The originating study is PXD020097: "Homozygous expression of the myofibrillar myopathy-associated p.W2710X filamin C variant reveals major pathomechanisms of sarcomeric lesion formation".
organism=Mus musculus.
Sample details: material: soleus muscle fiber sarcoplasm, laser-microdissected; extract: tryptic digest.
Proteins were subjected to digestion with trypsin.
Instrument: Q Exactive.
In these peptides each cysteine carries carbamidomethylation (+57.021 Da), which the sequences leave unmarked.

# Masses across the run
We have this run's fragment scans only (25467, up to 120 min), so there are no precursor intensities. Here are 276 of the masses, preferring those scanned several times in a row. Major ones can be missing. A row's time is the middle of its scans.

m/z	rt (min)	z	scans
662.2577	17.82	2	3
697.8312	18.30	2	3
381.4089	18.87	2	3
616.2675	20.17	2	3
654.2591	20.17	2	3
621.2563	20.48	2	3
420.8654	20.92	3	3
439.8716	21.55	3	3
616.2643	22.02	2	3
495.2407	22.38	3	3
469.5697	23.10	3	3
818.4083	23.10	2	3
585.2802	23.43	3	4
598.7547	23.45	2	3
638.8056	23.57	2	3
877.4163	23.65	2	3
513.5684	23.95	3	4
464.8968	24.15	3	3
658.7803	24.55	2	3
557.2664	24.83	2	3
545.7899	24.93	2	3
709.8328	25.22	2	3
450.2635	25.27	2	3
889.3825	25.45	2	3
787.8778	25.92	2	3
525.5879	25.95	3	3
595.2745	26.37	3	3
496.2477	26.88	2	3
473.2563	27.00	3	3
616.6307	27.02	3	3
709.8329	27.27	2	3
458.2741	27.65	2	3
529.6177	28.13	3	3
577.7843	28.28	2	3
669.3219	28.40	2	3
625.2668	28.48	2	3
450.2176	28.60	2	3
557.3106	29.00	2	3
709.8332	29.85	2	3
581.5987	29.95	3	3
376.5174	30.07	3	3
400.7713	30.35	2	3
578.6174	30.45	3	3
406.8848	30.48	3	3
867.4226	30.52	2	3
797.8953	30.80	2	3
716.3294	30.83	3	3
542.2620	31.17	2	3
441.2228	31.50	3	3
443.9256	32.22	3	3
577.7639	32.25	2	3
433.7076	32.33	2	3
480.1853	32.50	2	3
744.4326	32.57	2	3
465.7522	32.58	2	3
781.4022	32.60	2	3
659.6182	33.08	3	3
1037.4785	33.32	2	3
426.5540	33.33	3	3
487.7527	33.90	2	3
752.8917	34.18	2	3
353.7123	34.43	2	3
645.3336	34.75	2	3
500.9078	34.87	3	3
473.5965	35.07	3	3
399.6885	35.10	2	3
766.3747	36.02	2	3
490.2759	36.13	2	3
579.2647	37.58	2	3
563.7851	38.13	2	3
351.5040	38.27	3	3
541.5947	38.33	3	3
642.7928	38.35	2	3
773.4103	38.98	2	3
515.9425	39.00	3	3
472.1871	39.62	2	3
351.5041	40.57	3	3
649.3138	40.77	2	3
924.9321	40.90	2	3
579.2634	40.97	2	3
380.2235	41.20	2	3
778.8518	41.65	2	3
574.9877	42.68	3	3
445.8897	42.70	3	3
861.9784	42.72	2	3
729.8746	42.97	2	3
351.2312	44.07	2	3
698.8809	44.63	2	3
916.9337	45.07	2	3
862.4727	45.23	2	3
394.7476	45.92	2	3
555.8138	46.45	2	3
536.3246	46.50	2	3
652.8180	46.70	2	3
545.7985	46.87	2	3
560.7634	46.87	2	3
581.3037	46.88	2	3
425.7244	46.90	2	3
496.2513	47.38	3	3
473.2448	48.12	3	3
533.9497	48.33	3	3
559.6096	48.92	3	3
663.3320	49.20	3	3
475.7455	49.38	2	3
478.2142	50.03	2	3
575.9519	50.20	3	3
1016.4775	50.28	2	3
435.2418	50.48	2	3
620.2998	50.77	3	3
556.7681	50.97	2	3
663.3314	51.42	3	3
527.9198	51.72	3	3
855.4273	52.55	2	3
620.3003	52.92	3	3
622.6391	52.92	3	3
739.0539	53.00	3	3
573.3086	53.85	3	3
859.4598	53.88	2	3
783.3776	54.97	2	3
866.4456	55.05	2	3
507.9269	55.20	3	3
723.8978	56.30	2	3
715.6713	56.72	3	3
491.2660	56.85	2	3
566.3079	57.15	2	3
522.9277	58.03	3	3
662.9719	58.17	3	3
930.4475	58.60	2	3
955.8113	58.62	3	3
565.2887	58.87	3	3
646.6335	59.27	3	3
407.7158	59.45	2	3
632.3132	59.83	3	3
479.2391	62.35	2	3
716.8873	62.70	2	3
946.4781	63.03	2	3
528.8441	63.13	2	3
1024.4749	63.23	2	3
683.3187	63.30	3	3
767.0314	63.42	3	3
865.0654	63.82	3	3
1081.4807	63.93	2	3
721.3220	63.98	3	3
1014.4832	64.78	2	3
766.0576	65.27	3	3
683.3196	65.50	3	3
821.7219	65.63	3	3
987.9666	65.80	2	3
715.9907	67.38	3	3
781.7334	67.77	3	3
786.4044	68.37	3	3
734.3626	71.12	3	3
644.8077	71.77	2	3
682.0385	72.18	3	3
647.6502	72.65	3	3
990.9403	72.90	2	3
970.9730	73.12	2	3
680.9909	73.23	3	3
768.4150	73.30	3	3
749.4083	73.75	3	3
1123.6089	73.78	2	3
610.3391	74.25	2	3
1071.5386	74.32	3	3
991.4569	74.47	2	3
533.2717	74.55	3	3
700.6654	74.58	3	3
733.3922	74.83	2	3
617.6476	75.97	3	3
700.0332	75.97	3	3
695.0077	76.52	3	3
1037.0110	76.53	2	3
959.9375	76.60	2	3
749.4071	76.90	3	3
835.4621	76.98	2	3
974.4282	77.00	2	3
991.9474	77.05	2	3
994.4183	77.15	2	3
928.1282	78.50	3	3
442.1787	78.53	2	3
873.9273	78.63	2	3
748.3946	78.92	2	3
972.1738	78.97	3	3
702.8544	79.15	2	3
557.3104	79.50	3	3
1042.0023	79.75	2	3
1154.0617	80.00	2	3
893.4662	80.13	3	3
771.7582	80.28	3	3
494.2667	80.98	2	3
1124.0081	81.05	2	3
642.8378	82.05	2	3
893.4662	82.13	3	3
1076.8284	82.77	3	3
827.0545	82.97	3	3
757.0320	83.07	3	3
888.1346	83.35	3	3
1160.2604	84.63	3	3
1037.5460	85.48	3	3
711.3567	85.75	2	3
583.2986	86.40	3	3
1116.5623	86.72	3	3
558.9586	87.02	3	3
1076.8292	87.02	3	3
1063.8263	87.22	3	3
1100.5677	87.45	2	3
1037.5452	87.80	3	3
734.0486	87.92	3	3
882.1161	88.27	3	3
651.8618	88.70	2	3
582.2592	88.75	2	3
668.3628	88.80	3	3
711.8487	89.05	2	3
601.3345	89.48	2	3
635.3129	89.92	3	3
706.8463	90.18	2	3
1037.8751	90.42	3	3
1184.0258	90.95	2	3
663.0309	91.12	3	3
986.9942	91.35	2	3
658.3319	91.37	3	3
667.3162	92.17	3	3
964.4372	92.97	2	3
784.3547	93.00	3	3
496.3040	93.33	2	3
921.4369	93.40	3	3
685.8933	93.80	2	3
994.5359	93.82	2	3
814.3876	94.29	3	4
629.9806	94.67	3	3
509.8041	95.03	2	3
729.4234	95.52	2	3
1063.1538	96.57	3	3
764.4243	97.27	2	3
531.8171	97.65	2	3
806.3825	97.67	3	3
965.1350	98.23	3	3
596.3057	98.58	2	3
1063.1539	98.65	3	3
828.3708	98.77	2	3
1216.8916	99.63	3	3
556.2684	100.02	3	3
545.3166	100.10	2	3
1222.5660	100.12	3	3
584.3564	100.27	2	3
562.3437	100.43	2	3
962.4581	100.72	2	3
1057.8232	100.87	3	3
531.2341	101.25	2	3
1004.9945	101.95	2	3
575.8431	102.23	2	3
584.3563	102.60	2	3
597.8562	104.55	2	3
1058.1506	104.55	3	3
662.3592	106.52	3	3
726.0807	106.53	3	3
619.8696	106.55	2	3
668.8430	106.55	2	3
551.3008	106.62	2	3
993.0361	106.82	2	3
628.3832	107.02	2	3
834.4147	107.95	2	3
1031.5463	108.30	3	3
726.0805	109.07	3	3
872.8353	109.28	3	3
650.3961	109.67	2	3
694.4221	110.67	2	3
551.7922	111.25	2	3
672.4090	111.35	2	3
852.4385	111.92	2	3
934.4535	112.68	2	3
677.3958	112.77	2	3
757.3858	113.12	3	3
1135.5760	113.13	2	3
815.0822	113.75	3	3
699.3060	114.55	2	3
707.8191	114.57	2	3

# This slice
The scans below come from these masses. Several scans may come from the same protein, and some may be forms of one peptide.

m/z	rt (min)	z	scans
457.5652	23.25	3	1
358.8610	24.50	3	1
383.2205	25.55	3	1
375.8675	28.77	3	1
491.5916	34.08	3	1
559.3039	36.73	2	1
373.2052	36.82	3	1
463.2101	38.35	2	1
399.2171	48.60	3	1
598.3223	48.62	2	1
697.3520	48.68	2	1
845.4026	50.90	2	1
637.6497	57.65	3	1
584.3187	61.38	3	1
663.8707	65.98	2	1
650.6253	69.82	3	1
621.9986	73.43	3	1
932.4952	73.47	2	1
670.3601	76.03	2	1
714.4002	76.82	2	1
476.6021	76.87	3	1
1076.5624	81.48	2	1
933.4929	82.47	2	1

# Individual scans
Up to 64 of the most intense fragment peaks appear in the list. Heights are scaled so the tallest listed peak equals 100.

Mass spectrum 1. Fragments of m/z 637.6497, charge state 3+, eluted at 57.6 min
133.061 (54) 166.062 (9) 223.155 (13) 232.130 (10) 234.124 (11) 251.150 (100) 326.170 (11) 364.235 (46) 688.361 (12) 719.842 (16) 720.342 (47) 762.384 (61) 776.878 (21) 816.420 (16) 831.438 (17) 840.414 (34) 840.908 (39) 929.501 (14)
Possible sequences:
1. LHLHEWICHPDLQVN: 0.99
Source protein: Nebulin (Neb, A0A571BF58)
Peak annotations: y1 (133.06), a2 (223.16), y2 (232.13), b2 (251.15), internal PDL (326.17), b3 (364.24), b11 2+ (719.84), b6 (816.42), b13 2+ (840.41), b13 2+ M+1 (840.91), b7 (929.50)

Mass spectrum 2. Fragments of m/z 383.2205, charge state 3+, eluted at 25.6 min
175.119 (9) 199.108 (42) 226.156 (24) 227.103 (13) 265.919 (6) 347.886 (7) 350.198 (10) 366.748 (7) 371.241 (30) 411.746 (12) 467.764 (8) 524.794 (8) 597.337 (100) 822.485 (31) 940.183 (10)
Possible sequences:
1. VPEPKPEPVR: 0.99
Source protein: Striated muscle-specific serine/threonine-protein kinase (Speg, Q62407)
Peak annotations: y1 (175.12), internal PE-CO (199.11), internal PK (226.16), internal PE (227.10), y9 3+ (350.20), y3 (371.24), y7 2+ (411.75), y9 2+ (524.79), y5 (597.34), y7 (822.49)

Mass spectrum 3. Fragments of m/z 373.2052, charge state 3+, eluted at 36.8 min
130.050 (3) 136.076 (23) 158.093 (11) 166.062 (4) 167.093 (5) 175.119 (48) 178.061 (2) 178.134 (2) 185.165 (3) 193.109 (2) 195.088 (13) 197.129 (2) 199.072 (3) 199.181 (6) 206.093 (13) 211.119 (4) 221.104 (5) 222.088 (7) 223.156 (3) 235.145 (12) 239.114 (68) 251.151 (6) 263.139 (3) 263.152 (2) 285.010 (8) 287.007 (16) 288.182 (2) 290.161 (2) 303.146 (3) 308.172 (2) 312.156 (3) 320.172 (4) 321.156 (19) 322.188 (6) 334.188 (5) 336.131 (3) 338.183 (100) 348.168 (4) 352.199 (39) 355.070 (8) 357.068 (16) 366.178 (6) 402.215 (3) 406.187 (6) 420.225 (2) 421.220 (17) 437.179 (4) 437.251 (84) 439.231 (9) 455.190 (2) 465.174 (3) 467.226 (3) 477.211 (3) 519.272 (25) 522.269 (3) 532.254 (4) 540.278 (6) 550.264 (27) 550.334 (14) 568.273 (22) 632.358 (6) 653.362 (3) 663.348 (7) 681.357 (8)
Possible sequences:
1. THLSELVYR: 0.99
Source protein: Nebulin (Neb, A0A571BF58)
Peak annotations: immonium Y (136.08), y1-NH3 (158.09), y1 (175.12), a2 (211.12), b2-H2O (221.10), internal HL-CO (223.16), internal VY-CO (235.15), b2 (239.11), internal HL (251.15), internal VY (263.14), y2-H2O (320.17), y2-NH3 (321.16), b3-H2O (334.19), y2 (338.18), b3 (352.20), y3-NH3 (420.23), b4-H2O (421.22), y3 (437.25), b4 (439.23), internal HLSE (467.23), a5 (540.28), b5-H2O (550.26), y4 (550.33), b5 (568.27), a6 (653.36), b6-H2O (663.35), b6 (681.36)

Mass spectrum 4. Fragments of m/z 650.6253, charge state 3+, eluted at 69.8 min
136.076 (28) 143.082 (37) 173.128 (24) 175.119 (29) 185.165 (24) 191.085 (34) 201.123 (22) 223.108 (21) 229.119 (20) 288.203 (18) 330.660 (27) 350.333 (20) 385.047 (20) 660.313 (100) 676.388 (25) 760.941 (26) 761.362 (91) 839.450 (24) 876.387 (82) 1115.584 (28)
Possible sequences:
1. SMSYYETVLDTPEMQR: 0.90
Source protein: Nebulin (Neb, A0A571BF58)
Peak annotations: immonium Y (136.08), internal TV-CO (173.13), y1 (175.12), a2 (191.09), internal TV (201.12), internal LD (229.12), y5 2+ (330.66), y5 (660.31), y6 (761.36), y7 (876.39)

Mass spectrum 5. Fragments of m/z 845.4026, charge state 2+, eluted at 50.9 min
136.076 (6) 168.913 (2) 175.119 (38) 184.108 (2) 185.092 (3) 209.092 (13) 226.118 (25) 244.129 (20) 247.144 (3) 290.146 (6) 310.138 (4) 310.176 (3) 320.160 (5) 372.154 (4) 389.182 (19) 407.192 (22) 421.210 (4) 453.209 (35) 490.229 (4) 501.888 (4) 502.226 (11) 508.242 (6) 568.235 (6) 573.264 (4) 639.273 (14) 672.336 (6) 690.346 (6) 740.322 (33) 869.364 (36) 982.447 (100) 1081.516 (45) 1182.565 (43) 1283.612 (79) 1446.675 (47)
Possible sequences:
1. DKYTTVLETADYDR: 0.99
Source protein: Nebulin (Neb, A0A571BF58)
Peak annotations: immonium Y (136.08), y1 (175.12), b2-H2O (226.12), b2 (244.13), y2 (290.15), b3-H2O (389.18), b3 (407.19), y3 (453.21), b4-H2O (490.23), b4 (508.24), y4 (568.24), y5 (639.27), b6-H2O (690.35), y6 (740.32), y7 (869.36), y8 (982.45), y9 (1081.52), y10 (1182.57), y11 (1283.61), y12 (1446.68)

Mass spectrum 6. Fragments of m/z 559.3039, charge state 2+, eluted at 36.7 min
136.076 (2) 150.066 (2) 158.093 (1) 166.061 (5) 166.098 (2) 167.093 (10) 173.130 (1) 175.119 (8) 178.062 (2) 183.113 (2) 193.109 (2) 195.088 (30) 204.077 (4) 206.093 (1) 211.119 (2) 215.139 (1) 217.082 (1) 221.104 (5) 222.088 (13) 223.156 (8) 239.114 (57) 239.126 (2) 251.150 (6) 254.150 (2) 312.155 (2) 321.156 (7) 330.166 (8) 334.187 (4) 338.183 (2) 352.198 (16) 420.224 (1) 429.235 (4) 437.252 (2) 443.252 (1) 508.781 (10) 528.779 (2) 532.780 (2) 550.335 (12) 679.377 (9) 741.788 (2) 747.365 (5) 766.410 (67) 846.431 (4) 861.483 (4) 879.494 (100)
The same neutral mass as scan 3, in a different charge state and at about the same time. Shared peaks include that scan's b2, b3, y1, y2, y3 and y4.
Possible sequences:
1. THLSELVYR: 0.99
Source protein: Nebulin (Neb, A0A571BF58)
Peak annotations: immonium Y (136.08), y1-NH3 (158.09), y1 (175.12), a2 (211.12), internal SE (217.08), b2-H2O (221.10), internal HL-CO (223.16), b2 (239.11), internal HL (251.15), internal LSE-H2O (312.16), y2-NH3 (321.16), internal LSE (330.17), b3-H2O (334.19), y2 (338.18), b3 (352.20), y3-NH3 (420.22), internal SELV (429.24), y3 (437.25), internal LSEL (443.25), y8 2+ (508.78), y4 (550.34), y5 (679.38), y6 (766.41), y7-H2O (861.48), y7 (879.49)

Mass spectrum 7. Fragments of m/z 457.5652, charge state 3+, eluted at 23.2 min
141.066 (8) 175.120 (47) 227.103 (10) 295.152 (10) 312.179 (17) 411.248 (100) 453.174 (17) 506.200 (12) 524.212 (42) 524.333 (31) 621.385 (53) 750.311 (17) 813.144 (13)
Possible sequences:
1. GEEHAPEPIVHR: 0.99
Source protein: Cardiomyopathy-associated protein 5 (Cmya5, Q70KF4)
Peak annotations: y1 (175.12), internal PE (227.10), y2-NH3 (295.15), y2 (312.18), y3 (411.25), b4 (453.17), b5-H2O (506.20), b5 (524.21), y4 (524.33), y5 (621.39), b7 (750.31)

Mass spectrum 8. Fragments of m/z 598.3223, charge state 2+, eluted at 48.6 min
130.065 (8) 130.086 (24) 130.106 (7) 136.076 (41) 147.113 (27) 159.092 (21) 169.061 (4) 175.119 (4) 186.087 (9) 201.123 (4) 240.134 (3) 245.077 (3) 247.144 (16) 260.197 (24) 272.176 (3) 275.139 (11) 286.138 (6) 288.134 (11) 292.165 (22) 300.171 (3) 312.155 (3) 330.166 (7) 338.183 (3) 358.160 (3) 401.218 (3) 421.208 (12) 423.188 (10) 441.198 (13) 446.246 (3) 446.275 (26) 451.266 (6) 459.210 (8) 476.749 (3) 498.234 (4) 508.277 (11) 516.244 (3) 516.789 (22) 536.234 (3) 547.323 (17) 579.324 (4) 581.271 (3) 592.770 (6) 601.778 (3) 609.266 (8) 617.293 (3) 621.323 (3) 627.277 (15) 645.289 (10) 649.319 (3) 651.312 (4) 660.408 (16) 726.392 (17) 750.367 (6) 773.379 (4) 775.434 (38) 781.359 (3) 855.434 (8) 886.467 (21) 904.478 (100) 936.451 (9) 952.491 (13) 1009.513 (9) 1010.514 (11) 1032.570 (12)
Possible sequences:
1. YKEDLTWLK: 0.99
Source protein: Nebulin (Neb, A0A571BF58)
Peak annotations: y1-NH3 (130.09), immonium Y (136.08), y1 (147.11), immonium W (159.09), internal ED (245.08), y2 (260.20), internal WL-CO (272.18), b2-NH3 (275.14), internal TW (288.13), b2 (292.17), internal WL (300.17), internal DLT-H2O (312.16), internal DLT (330.17), internal EDL (358.16), internal LTW (401.22), b3 (421.21), y3 (446.28), internal EDLT (459.21), y8-NH3 2+ (508.28), internal DLTW (516.24), y8 2+ (516.79), b4 (536.23), y4 (547.32), a5 (621.32), b5 (649.32), y5 (660.41), b6 (750.37), y6 (775.43), y7-H2O (886.47), y7 (904.48), b7 (936.45), y8 (1032.57)
Probable second peptide in the scan: NAGPEFQYIR, charge 2, m/z 597.80; its peaks: y1 (175.12), b2 (186.09), y3 (451.27), y4 (579.32), y5 (726.39), y6 (855.43), y7 (952.49), y8 (1009.51)

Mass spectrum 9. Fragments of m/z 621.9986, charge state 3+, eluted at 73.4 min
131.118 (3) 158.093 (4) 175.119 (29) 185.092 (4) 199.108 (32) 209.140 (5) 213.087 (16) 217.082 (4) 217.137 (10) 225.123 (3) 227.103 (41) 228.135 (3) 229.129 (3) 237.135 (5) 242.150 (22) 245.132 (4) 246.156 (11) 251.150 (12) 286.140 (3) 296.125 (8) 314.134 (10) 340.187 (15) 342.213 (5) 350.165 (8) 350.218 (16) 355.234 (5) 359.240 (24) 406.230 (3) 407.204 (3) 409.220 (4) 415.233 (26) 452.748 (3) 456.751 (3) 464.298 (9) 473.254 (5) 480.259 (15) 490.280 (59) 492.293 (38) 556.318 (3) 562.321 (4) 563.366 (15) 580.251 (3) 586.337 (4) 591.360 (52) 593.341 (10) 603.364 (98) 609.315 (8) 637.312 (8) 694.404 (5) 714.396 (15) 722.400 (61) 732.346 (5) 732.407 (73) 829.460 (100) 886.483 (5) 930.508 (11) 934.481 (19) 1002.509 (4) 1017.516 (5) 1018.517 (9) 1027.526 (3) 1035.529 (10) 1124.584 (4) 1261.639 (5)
Possible sequences:
1. IQIHVMPDTPEIMLAR: 0.99
Source protein: Nebulin (Neb, A0A571BF58)
Peak annotations: y1-NH3 (158.09), y1 (175.12), internal PD-CO (185.09), internal TP (199.11), internal HV-CO (209.14), internal PD (213.09), internal DT (217.08), internal IM-CO (217.14), b2-NH3 (225.12), internal PE (227.10), y2-NH3 (229.13), internal HV (237.14), b2 (242.15), internal IM (245.13), y2 (246.16), internal IH (251.15), internal PDT-H2O (296.13), internal PDT (314.13), internal PEI (340.19), y3-NH3 (342.21), internal IHV (350.22), b3 (355.23), y3 (359.24), y7-H2O 2+ (406.23), y7 2+ (415.23), y8-H2O 2+ (456.75), a4 (464.30), y4-NH3 (473.25), y4 (490.28), b4 (492.29), a5 (563.37), y5-NH3 (586.34), b5 (591.36), y5 (603.36), y11 2+ (637.31), a6 (694.40), y6-H2O (714.40), b6 (722.40), y6 (732.41), y7 (829.46), y8 (930.51), b8 (934.48), b9-H2O (1017.52), y9-H2O (1027.53), b9 (1035.53), y10-H2O (1124.58)

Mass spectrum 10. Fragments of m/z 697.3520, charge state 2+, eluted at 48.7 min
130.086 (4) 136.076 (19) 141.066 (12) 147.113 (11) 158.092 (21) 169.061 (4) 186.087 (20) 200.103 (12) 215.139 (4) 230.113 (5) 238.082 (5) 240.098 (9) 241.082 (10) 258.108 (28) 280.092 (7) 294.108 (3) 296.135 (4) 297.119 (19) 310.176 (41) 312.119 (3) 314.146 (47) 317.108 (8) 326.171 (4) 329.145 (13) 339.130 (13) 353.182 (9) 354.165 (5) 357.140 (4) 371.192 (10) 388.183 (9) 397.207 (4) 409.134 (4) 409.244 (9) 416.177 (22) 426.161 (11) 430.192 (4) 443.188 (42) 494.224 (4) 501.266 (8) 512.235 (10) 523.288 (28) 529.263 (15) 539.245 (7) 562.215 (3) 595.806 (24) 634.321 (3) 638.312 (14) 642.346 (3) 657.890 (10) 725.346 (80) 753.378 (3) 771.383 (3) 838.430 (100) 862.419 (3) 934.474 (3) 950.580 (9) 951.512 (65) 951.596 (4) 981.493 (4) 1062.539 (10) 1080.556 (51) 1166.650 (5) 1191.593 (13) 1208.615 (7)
Possible sequences:
1. NAQEILSDNVYK: 0.99
Source protein: Nebulin (Neb, A0A571BF58)
Peak annotations: y1-NH3 (130.09), immonium Y (136.08), y1 (147.11), a2 (158.09), b2-NH3 (169.06), b2 (186.09), internal AQ (200.10), internal QE-CO (230.11), internal QE-H2O (240.10), internal QE (258.11), b3-H2O (296.14), b3-NH3 (297.12), y2 (310.18), b3 (314.15), internal SDN (317.11), internal AQE (329.15), internal QEI-H2O (353.18), internal QEI (371.19), y3 (409.24), internal SDNV (416.18), b4-NH3 (426.16), internal LSDN (430.19), b4 (443.19), y4 (523.29), b5-NH3 (539.25), y10-H2O 2+ (595.81), y5 (638.31), y6 (725.35), y7 (838.43), y8 (951.51), y9-H2O (1062.54), y9 (1080.56), y10-NH3 (1191.59), y10 (1208.62)

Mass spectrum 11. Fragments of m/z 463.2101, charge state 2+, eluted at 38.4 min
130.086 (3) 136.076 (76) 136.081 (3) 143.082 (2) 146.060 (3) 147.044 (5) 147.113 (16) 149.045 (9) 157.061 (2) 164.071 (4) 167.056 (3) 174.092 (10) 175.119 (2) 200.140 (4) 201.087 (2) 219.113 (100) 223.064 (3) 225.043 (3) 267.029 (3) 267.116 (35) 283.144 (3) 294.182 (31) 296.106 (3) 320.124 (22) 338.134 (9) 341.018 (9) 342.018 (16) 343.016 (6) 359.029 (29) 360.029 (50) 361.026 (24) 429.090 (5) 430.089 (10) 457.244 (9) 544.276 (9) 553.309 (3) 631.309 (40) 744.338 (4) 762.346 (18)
Possible sequences:
1. YMSSYFK: 0.99
Source protein: Nebulin (Neb, A0A571BF58)
Peak annotations: y1-NH3 (130.09), immonium Y (136.08), y1 (147.11), a2 (267.12), y2 (294.18), internal SSY-H2O (320.12), internal SSY (338.13), y3 (457.24), y4 (544.28), y5 (631.31), y6-H2O (744.34), y6 (762.35)

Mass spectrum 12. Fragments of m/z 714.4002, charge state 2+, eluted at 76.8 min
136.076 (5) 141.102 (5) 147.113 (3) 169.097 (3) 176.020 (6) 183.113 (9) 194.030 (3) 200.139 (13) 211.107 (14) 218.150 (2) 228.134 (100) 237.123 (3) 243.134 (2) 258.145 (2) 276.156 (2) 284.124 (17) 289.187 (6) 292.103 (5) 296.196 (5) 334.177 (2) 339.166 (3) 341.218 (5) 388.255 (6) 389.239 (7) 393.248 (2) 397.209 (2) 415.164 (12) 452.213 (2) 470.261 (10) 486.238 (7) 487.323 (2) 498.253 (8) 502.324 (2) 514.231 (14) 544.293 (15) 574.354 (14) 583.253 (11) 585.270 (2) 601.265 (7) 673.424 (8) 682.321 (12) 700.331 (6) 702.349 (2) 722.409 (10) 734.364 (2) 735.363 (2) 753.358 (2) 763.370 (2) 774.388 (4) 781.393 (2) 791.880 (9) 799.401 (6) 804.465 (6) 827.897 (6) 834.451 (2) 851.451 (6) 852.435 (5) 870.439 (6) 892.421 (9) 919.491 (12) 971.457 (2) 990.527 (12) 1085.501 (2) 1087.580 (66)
Possible sequences:
1. INIPADMVSVVAAK: 0.99
Source protein: Nebulin (Neb, A0A571BF58)
Peak annotations: internal PA-CO (141.10), y1 (147.11), internal PA (169.10), a2 (200.14), b2-NH3 (211.11), y2 (218.15), b2 (228.13), internal PAD (284.12), y3 (289.19), b3 (341.22), y4 (388.26), internal IPAD (397.21), internal PADM (415.16), y5 (487.32), internal PADMV (514.23), y11 2+ (544.29), y6 (574.35), internal PADMVS (601.27), y7 (673.42), y8 (804.47), y9 (919.49), y10 (990.53), y11 (1087.58)

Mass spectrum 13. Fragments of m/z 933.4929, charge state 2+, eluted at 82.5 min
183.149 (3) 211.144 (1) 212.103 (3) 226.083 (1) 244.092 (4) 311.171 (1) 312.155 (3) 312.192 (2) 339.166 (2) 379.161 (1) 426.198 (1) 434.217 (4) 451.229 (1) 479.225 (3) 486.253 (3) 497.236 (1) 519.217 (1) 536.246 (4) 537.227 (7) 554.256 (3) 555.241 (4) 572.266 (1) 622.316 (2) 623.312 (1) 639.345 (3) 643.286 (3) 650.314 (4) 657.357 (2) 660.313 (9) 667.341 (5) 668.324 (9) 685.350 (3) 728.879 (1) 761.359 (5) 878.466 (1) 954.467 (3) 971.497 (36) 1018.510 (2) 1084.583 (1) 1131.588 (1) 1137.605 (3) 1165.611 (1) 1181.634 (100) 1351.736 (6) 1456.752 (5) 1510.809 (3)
Possible sequences:
1. ENLGTGIPIPITPEMQR: 0.99
Source protein: Nebulin (Neb, A0A571BF58)
Peak annotations: internal IP-CO (183.15), internal IP (211.14), b2-H2O (226.08), b2 (244.09), internal PIT (312.19), b3-H2O (339.17), y3 (434.22), y8 2+ (486.25), b5-H2O (497.24), b6-H2O (554.26), b6-NH3 (555.24), b6 (572.27), y11-NH3 2+ (639.35), y5-NH3 (643.29), a7 (657.36), y5 (660.31), b7-H2O (667.34), b7-NH3 (668.32), b7 (685.35), y6 (761.36), b9-NH3 (878.47), y8-NH3 (954.47), y8 (971.50), y9 (1084.58), y10 (1181.63), y12 (1351.74)

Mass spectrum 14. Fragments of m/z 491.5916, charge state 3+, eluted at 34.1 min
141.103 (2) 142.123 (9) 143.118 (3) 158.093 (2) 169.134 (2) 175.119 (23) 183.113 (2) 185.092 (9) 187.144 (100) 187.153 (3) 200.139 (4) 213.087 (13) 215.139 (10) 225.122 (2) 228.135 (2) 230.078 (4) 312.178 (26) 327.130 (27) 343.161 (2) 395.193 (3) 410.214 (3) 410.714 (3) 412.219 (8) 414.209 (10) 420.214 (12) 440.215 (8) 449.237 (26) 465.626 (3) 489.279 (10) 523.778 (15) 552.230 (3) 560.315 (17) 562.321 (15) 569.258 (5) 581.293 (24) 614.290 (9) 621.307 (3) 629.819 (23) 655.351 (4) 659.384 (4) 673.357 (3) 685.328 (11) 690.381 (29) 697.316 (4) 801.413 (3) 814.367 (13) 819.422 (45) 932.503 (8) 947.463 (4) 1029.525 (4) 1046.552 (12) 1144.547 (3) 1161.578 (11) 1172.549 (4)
Possible sequences:
1. TIPDNLEQLHHR: 0.99
Source protein: Nebulin (Neb, A0A571BF58)
Peak annotations: y1-NH3 (158.09), y1 (175.12), internal PD-CO (185.09), a2 (187.14), internal NL-CO (200.14), internal PD (213.09), b2 (215.14), y3 2+ (225.12), internal NL (228.14), internal DN (230.08), y2 (312.18), internal PDN (327.13), internal DNL (343.16), y6 2+ (410.21), y10 3+ (420.21), internal IPDN (440.22), y3 (449.24), y8 2+ (523.78), y4 (562.32), internal PDNLE (569.26), b10 2+ (581.29), y10-NH3 2+ (621.31), y10 2+ (629.82), y5-NH3 (673.36), y5 (690.38), internal PDNLEQ (697.32), y6-H2O (801.41), y6 (819.42), y7 (932.50), y8-NH3 (1029.53), y8 (1046.55)

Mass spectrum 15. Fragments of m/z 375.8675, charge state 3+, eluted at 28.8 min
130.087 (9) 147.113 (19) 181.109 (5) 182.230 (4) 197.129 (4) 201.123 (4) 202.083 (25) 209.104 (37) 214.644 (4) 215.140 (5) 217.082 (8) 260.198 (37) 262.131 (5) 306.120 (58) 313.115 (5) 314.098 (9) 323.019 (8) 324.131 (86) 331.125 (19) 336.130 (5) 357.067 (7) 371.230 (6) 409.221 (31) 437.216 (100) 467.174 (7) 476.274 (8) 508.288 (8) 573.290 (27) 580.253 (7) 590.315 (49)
Possible sequences:
1. HADLVNSELK: 0.99
Source protein: Nebulin (Neb, A0A571BF58)
Peak annotations: y1-NH3 (130.09), y1 (147.11), a2 (181.11), internal NS (202.08), b2 (209.10), internal SE (217.08), y2 (260.20), b3-H2O (306.12), internal NSE-H2O (313.12), b3 (324.13), internal NSE (331.13), y3-H2O (371.23), a4 (409.22), b4 (437.22), y4 (476.27), y5-NH3 (573.29), y5 (590.32)

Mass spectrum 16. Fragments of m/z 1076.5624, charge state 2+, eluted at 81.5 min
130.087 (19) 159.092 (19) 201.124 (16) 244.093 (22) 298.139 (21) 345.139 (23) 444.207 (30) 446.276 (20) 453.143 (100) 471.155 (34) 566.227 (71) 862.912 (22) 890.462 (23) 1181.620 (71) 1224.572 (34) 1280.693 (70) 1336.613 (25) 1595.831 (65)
Possible sequences:
1. VTDQISDIVYKDDLTWLK: 0.90
Source protein: Nebulin (Neb, A0A571BF58)
Peak annotations: y1-NH3 (130.09), immonium W (159.09), b2 (201.12), internal DQ (244.09), b3-H2O (298.14), internal TDQ (345.14), b4 (444.21), y3 (446.28), y7 (890.46), y9 (1181.62), y10 (1280.69), y13 (1595.83)

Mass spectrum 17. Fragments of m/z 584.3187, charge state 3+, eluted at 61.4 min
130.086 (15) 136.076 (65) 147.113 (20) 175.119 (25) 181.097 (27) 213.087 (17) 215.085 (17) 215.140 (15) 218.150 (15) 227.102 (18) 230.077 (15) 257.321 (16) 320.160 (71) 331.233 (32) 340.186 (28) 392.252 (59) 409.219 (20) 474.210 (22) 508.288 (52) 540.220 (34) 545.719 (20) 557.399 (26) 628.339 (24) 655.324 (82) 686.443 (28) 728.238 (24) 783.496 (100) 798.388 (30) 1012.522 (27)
Possible sequences:
1. ASIHVM[+15.9949]PDTPEILLAK: 0.99
Source protein: Nebulin (Neb, A0A571BF58)
Peak annotations: y1-NH3 (130.09), y1 (147.11), internal PD (213.09), y2 (218.15), internal PE (227.10), y3 (331.23), internal PEI (340.19), y7 2+ (392.25), b4 (409.22), b5 (508.29), y5 (557.40), b6 (655.32), y6 (686.44), y7 (783.50)

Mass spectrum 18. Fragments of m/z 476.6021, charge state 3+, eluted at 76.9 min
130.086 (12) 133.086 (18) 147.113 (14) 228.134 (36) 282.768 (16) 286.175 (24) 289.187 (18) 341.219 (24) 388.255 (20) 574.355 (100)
Same neutral mass as scan 12, in a different charge state and at about the same time. Shared peaks include scan 12's b2, b3, y1, y3, y4 and y6.
Possible sequences:
1. INIPADMVSVVAAK: 0.90
Source protein: Nebulin (Neb, A0A571BF58)
Peak annotations: y1-NH3 (130.09), y1 (147.11), b2 (228.13), internal VSV (286.18), y3 (289.19), b3 (341.22), y4 (388.26), y6 (574.36)

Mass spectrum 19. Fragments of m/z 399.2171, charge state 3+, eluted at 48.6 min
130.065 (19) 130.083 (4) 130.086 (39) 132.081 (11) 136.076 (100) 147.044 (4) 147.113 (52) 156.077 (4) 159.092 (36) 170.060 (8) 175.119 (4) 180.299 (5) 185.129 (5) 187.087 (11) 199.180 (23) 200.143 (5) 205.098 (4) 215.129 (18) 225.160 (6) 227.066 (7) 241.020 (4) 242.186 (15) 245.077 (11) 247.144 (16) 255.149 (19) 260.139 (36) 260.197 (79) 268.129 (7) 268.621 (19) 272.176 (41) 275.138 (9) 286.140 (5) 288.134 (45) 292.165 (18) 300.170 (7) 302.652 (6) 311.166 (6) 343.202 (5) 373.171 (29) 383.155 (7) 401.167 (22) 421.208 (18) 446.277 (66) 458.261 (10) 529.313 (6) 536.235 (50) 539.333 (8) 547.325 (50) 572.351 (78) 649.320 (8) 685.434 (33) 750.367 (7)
The same neutral mass as scan 8, in a different charge state and at about the same time. Recurring here: scan 8's b3, b4, b5, b6, y1, y2, y3 and y4.
Possible sequences:
1. YKEDLTWLK: 0.99
Source protein: Nebulin (Neb, A0A571BF58)
Peak annotations: y1-NH3 (130.09), immonium Y (136.08), y1 (147.11), immonium W (159.09), y3-NH3 2+ (215.13), internal ED-H2O (227.07), y2-H2O (242.19), internal ED (245.08), internal TW-CO (260.14), y2 (260.20), b4 2+ (268.62), internal WL-CO (272.18), b2-NH3 (275.14), internal TW (288.13), b2 (292.17), internal WL (300.17), internal KED (373.17), b3 (421.21), y3 (446.28), y4-H2O (529.31), b4 (536.24), y4 (547.33), b5 (649.32), b6 (750.37)

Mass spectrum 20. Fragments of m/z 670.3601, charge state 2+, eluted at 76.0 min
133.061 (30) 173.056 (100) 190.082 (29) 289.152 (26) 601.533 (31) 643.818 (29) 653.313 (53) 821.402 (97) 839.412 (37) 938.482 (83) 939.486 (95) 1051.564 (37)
Possible sequences:
1. VPPETIDSVIVGN: 0.90
Source protein: 3-ketoacyl-CoA thiolase, mitochondrial (Acaa2, Q8BWT1)
Peak annotations: y1 (133.06), y2-NH3 (173.06), y2 (190.08), y3 (289.15), internal PPETID (653.31), b8-H2O (821.40), b8 (839.41), b9 (938.48), b9 M+1 (939.49), b10 (1051.56)

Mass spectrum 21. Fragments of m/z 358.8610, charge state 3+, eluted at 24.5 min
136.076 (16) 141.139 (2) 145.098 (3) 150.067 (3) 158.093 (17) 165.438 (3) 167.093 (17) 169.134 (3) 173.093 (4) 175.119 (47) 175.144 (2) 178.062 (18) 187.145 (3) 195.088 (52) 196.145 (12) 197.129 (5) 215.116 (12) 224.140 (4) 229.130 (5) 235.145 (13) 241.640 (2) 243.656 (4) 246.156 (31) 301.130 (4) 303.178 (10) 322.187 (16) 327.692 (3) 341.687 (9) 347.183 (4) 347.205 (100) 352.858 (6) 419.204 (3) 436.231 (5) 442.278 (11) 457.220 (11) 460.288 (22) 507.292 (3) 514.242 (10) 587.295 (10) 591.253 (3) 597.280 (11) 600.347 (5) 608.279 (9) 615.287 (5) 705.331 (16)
Possible sequences:
1. GHYVGTLTAR: 0.99
Source protein: Nebulin (Neb, A0A571BF58)
Peak annotations: immonium Y (136.08), internal TA-CO (145.10), y1-NH3 (158.09), a2 (167.09), internal TA (173.09), y1 (175.12), b2 (195.09), y2-NH3 (229.13), y2 (246.16), internal HY (301.13), y3 (347.21), prec-H2O 3+ (352.86), y4-H2O (442.28), b4 (457.22), y4 (460.29), b5 (514.24), a6 (587.30), b6-H2O (597.28), y6-H2O (600.35), b6 (615.29)

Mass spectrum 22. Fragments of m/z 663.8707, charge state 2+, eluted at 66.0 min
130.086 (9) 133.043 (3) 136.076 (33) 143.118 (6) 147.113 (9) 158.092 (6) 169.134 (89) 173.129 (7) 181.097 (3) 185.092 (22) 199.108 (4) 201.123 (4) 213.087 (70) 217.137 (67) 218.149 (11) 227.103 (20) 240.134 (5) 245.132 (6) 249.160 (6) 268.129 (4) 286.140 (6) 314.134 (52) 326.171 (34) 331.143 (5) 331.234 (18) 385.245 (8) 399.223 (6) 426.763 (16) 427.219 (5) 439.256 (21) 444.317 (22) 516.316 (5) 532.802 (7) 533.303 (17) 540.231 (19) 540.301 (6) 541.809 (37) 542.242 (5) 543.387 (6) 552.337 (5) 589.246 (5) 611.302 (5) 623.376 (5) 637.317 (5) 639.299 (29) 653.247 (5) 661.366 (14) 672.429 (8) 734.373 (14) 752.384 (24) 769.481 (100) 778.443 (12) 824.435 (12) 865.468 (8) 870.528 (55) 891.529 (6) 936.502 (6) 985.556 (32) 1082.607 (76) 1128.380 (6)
Possible sequences:
1. IMPDTPEVILAK: 0.99
Source protein: Nebulin (Neb, A0A571BF58)
Peak annotations: y1-NH3 (130.09), y1 (147.11), internal TP-H2O (181.10), internal PD-CO (185.09), internal TP (199.11), y2-NH3 (201.12), internal PD (213.09), a2 (217.14), y2 (218.15), internal PE (227.10), b2 (245.13), internal PDT (314.13), internal PEV (326.17), y3 (331.23), y7 2+ (385.25), y8-H2O 2+ (426.76), internal TPEV (427.22), internal PEVI (439.26), y4 (444.32), y10-H2O 2+ (532.80), internal PDTPE (540.23), y10 2+ (541.81), y5 (543.39), internal PEVIL (552.34), internal PEVILA (623.38), internal PDTPEV (639.30), y6 (672.43), y7 (769.48), y8 (870.53), y9 (985.56), y10 (1082.61)

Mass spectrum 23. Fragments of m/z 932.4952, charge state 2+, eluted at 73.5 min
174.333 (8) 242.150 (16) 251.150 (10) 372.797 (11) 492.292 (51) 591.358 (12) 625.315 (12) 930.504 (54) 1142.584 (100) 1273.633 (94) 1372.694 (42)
Same neutral mass as scan 9, in a different charge state and at about the same time. Recurring here: that scan's b2, b4, b5 and y8.
Possible sequences:
1. IQIHVMPDTPEIMLAR: 0.90
Source protein: Nebulin (Neb, A0A571BF58)
Peak annotations: b2 (242.15), internal IH (251.15), b4 (492.29), b5 (591.36), y8 (930.50), y10 (1142.58), y11 (1273.63), y12 (1372.69)

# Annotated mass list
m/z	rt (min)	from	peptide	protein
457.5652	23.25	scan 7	GEEHAPEPIVHR	Cmya5
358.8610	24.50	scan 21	GHYVGTLTAR	Neb
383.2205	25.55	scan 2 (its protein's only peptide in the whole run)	VPEPKPEPVR	Speg (rests on one peptide)
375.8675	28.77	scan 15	HADLVNSELK	Neb
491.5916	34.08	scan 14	TIPDNLEQLHHR	Neb
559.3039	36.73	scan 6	THLSELVYR	Neb
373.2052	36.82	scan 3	THLSELVYR	Neb
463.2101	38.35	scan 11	YMSSYFK	Neb
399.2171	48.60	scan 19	YKEDLTWLK	Neb
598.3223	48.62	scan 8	YKEDLTWLK	Neb
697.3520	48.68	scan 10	NAQEILSDNVYK	Neb
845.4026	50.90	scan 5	DKYTTVLETADYDR	Neb
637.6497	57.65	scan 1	LHLHEWICHPDLQVN	Neb
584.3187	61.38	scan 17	ASIHVM[+15.9949]PDTPEILLAK	Neb
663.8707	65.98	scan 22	IMPDTPEVILAK	Neb
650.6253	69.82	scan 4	SMSYYETVLDTPEMQR	Neb
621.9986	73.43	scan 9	IQIHVMPDTPEIMLAR	Neb
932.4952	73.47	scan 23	IQIHVMPDTPEIMLAR	Neb
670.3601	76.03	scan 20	VPPETIDSVIVGN	Acaa2
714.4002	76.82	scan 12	INIPADMVSVVAAK	Neb
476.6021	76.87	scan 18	INIPADMVSVVAAK	Neb
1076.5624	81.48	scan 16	VTDQISDIVYKDDLTWLK	Neb
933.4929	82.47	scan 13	ENLGTGIPIPITPEMQR	Neb

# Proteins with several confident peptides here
- Scans 1, 3, 4, 5, 6, 8, 9, 10, 11, 12, 13, 14, 15, 16, 17, 18, 19, 21, 22 and 23: 16 peptides of Nebulin (Neb, A0A571BF58). These scans cover residues 2731-2742, 3213-3228, 3942-3957, 4741-4750, 5023-5036, 5209-5218, 5313-5324, 5402-5415, 5539-5553, 5559-5576, 5702-5708, 5878-5886, 6060-6068, 6639-6650, 6850-6865 and 7101-7117 of its 7523 residues.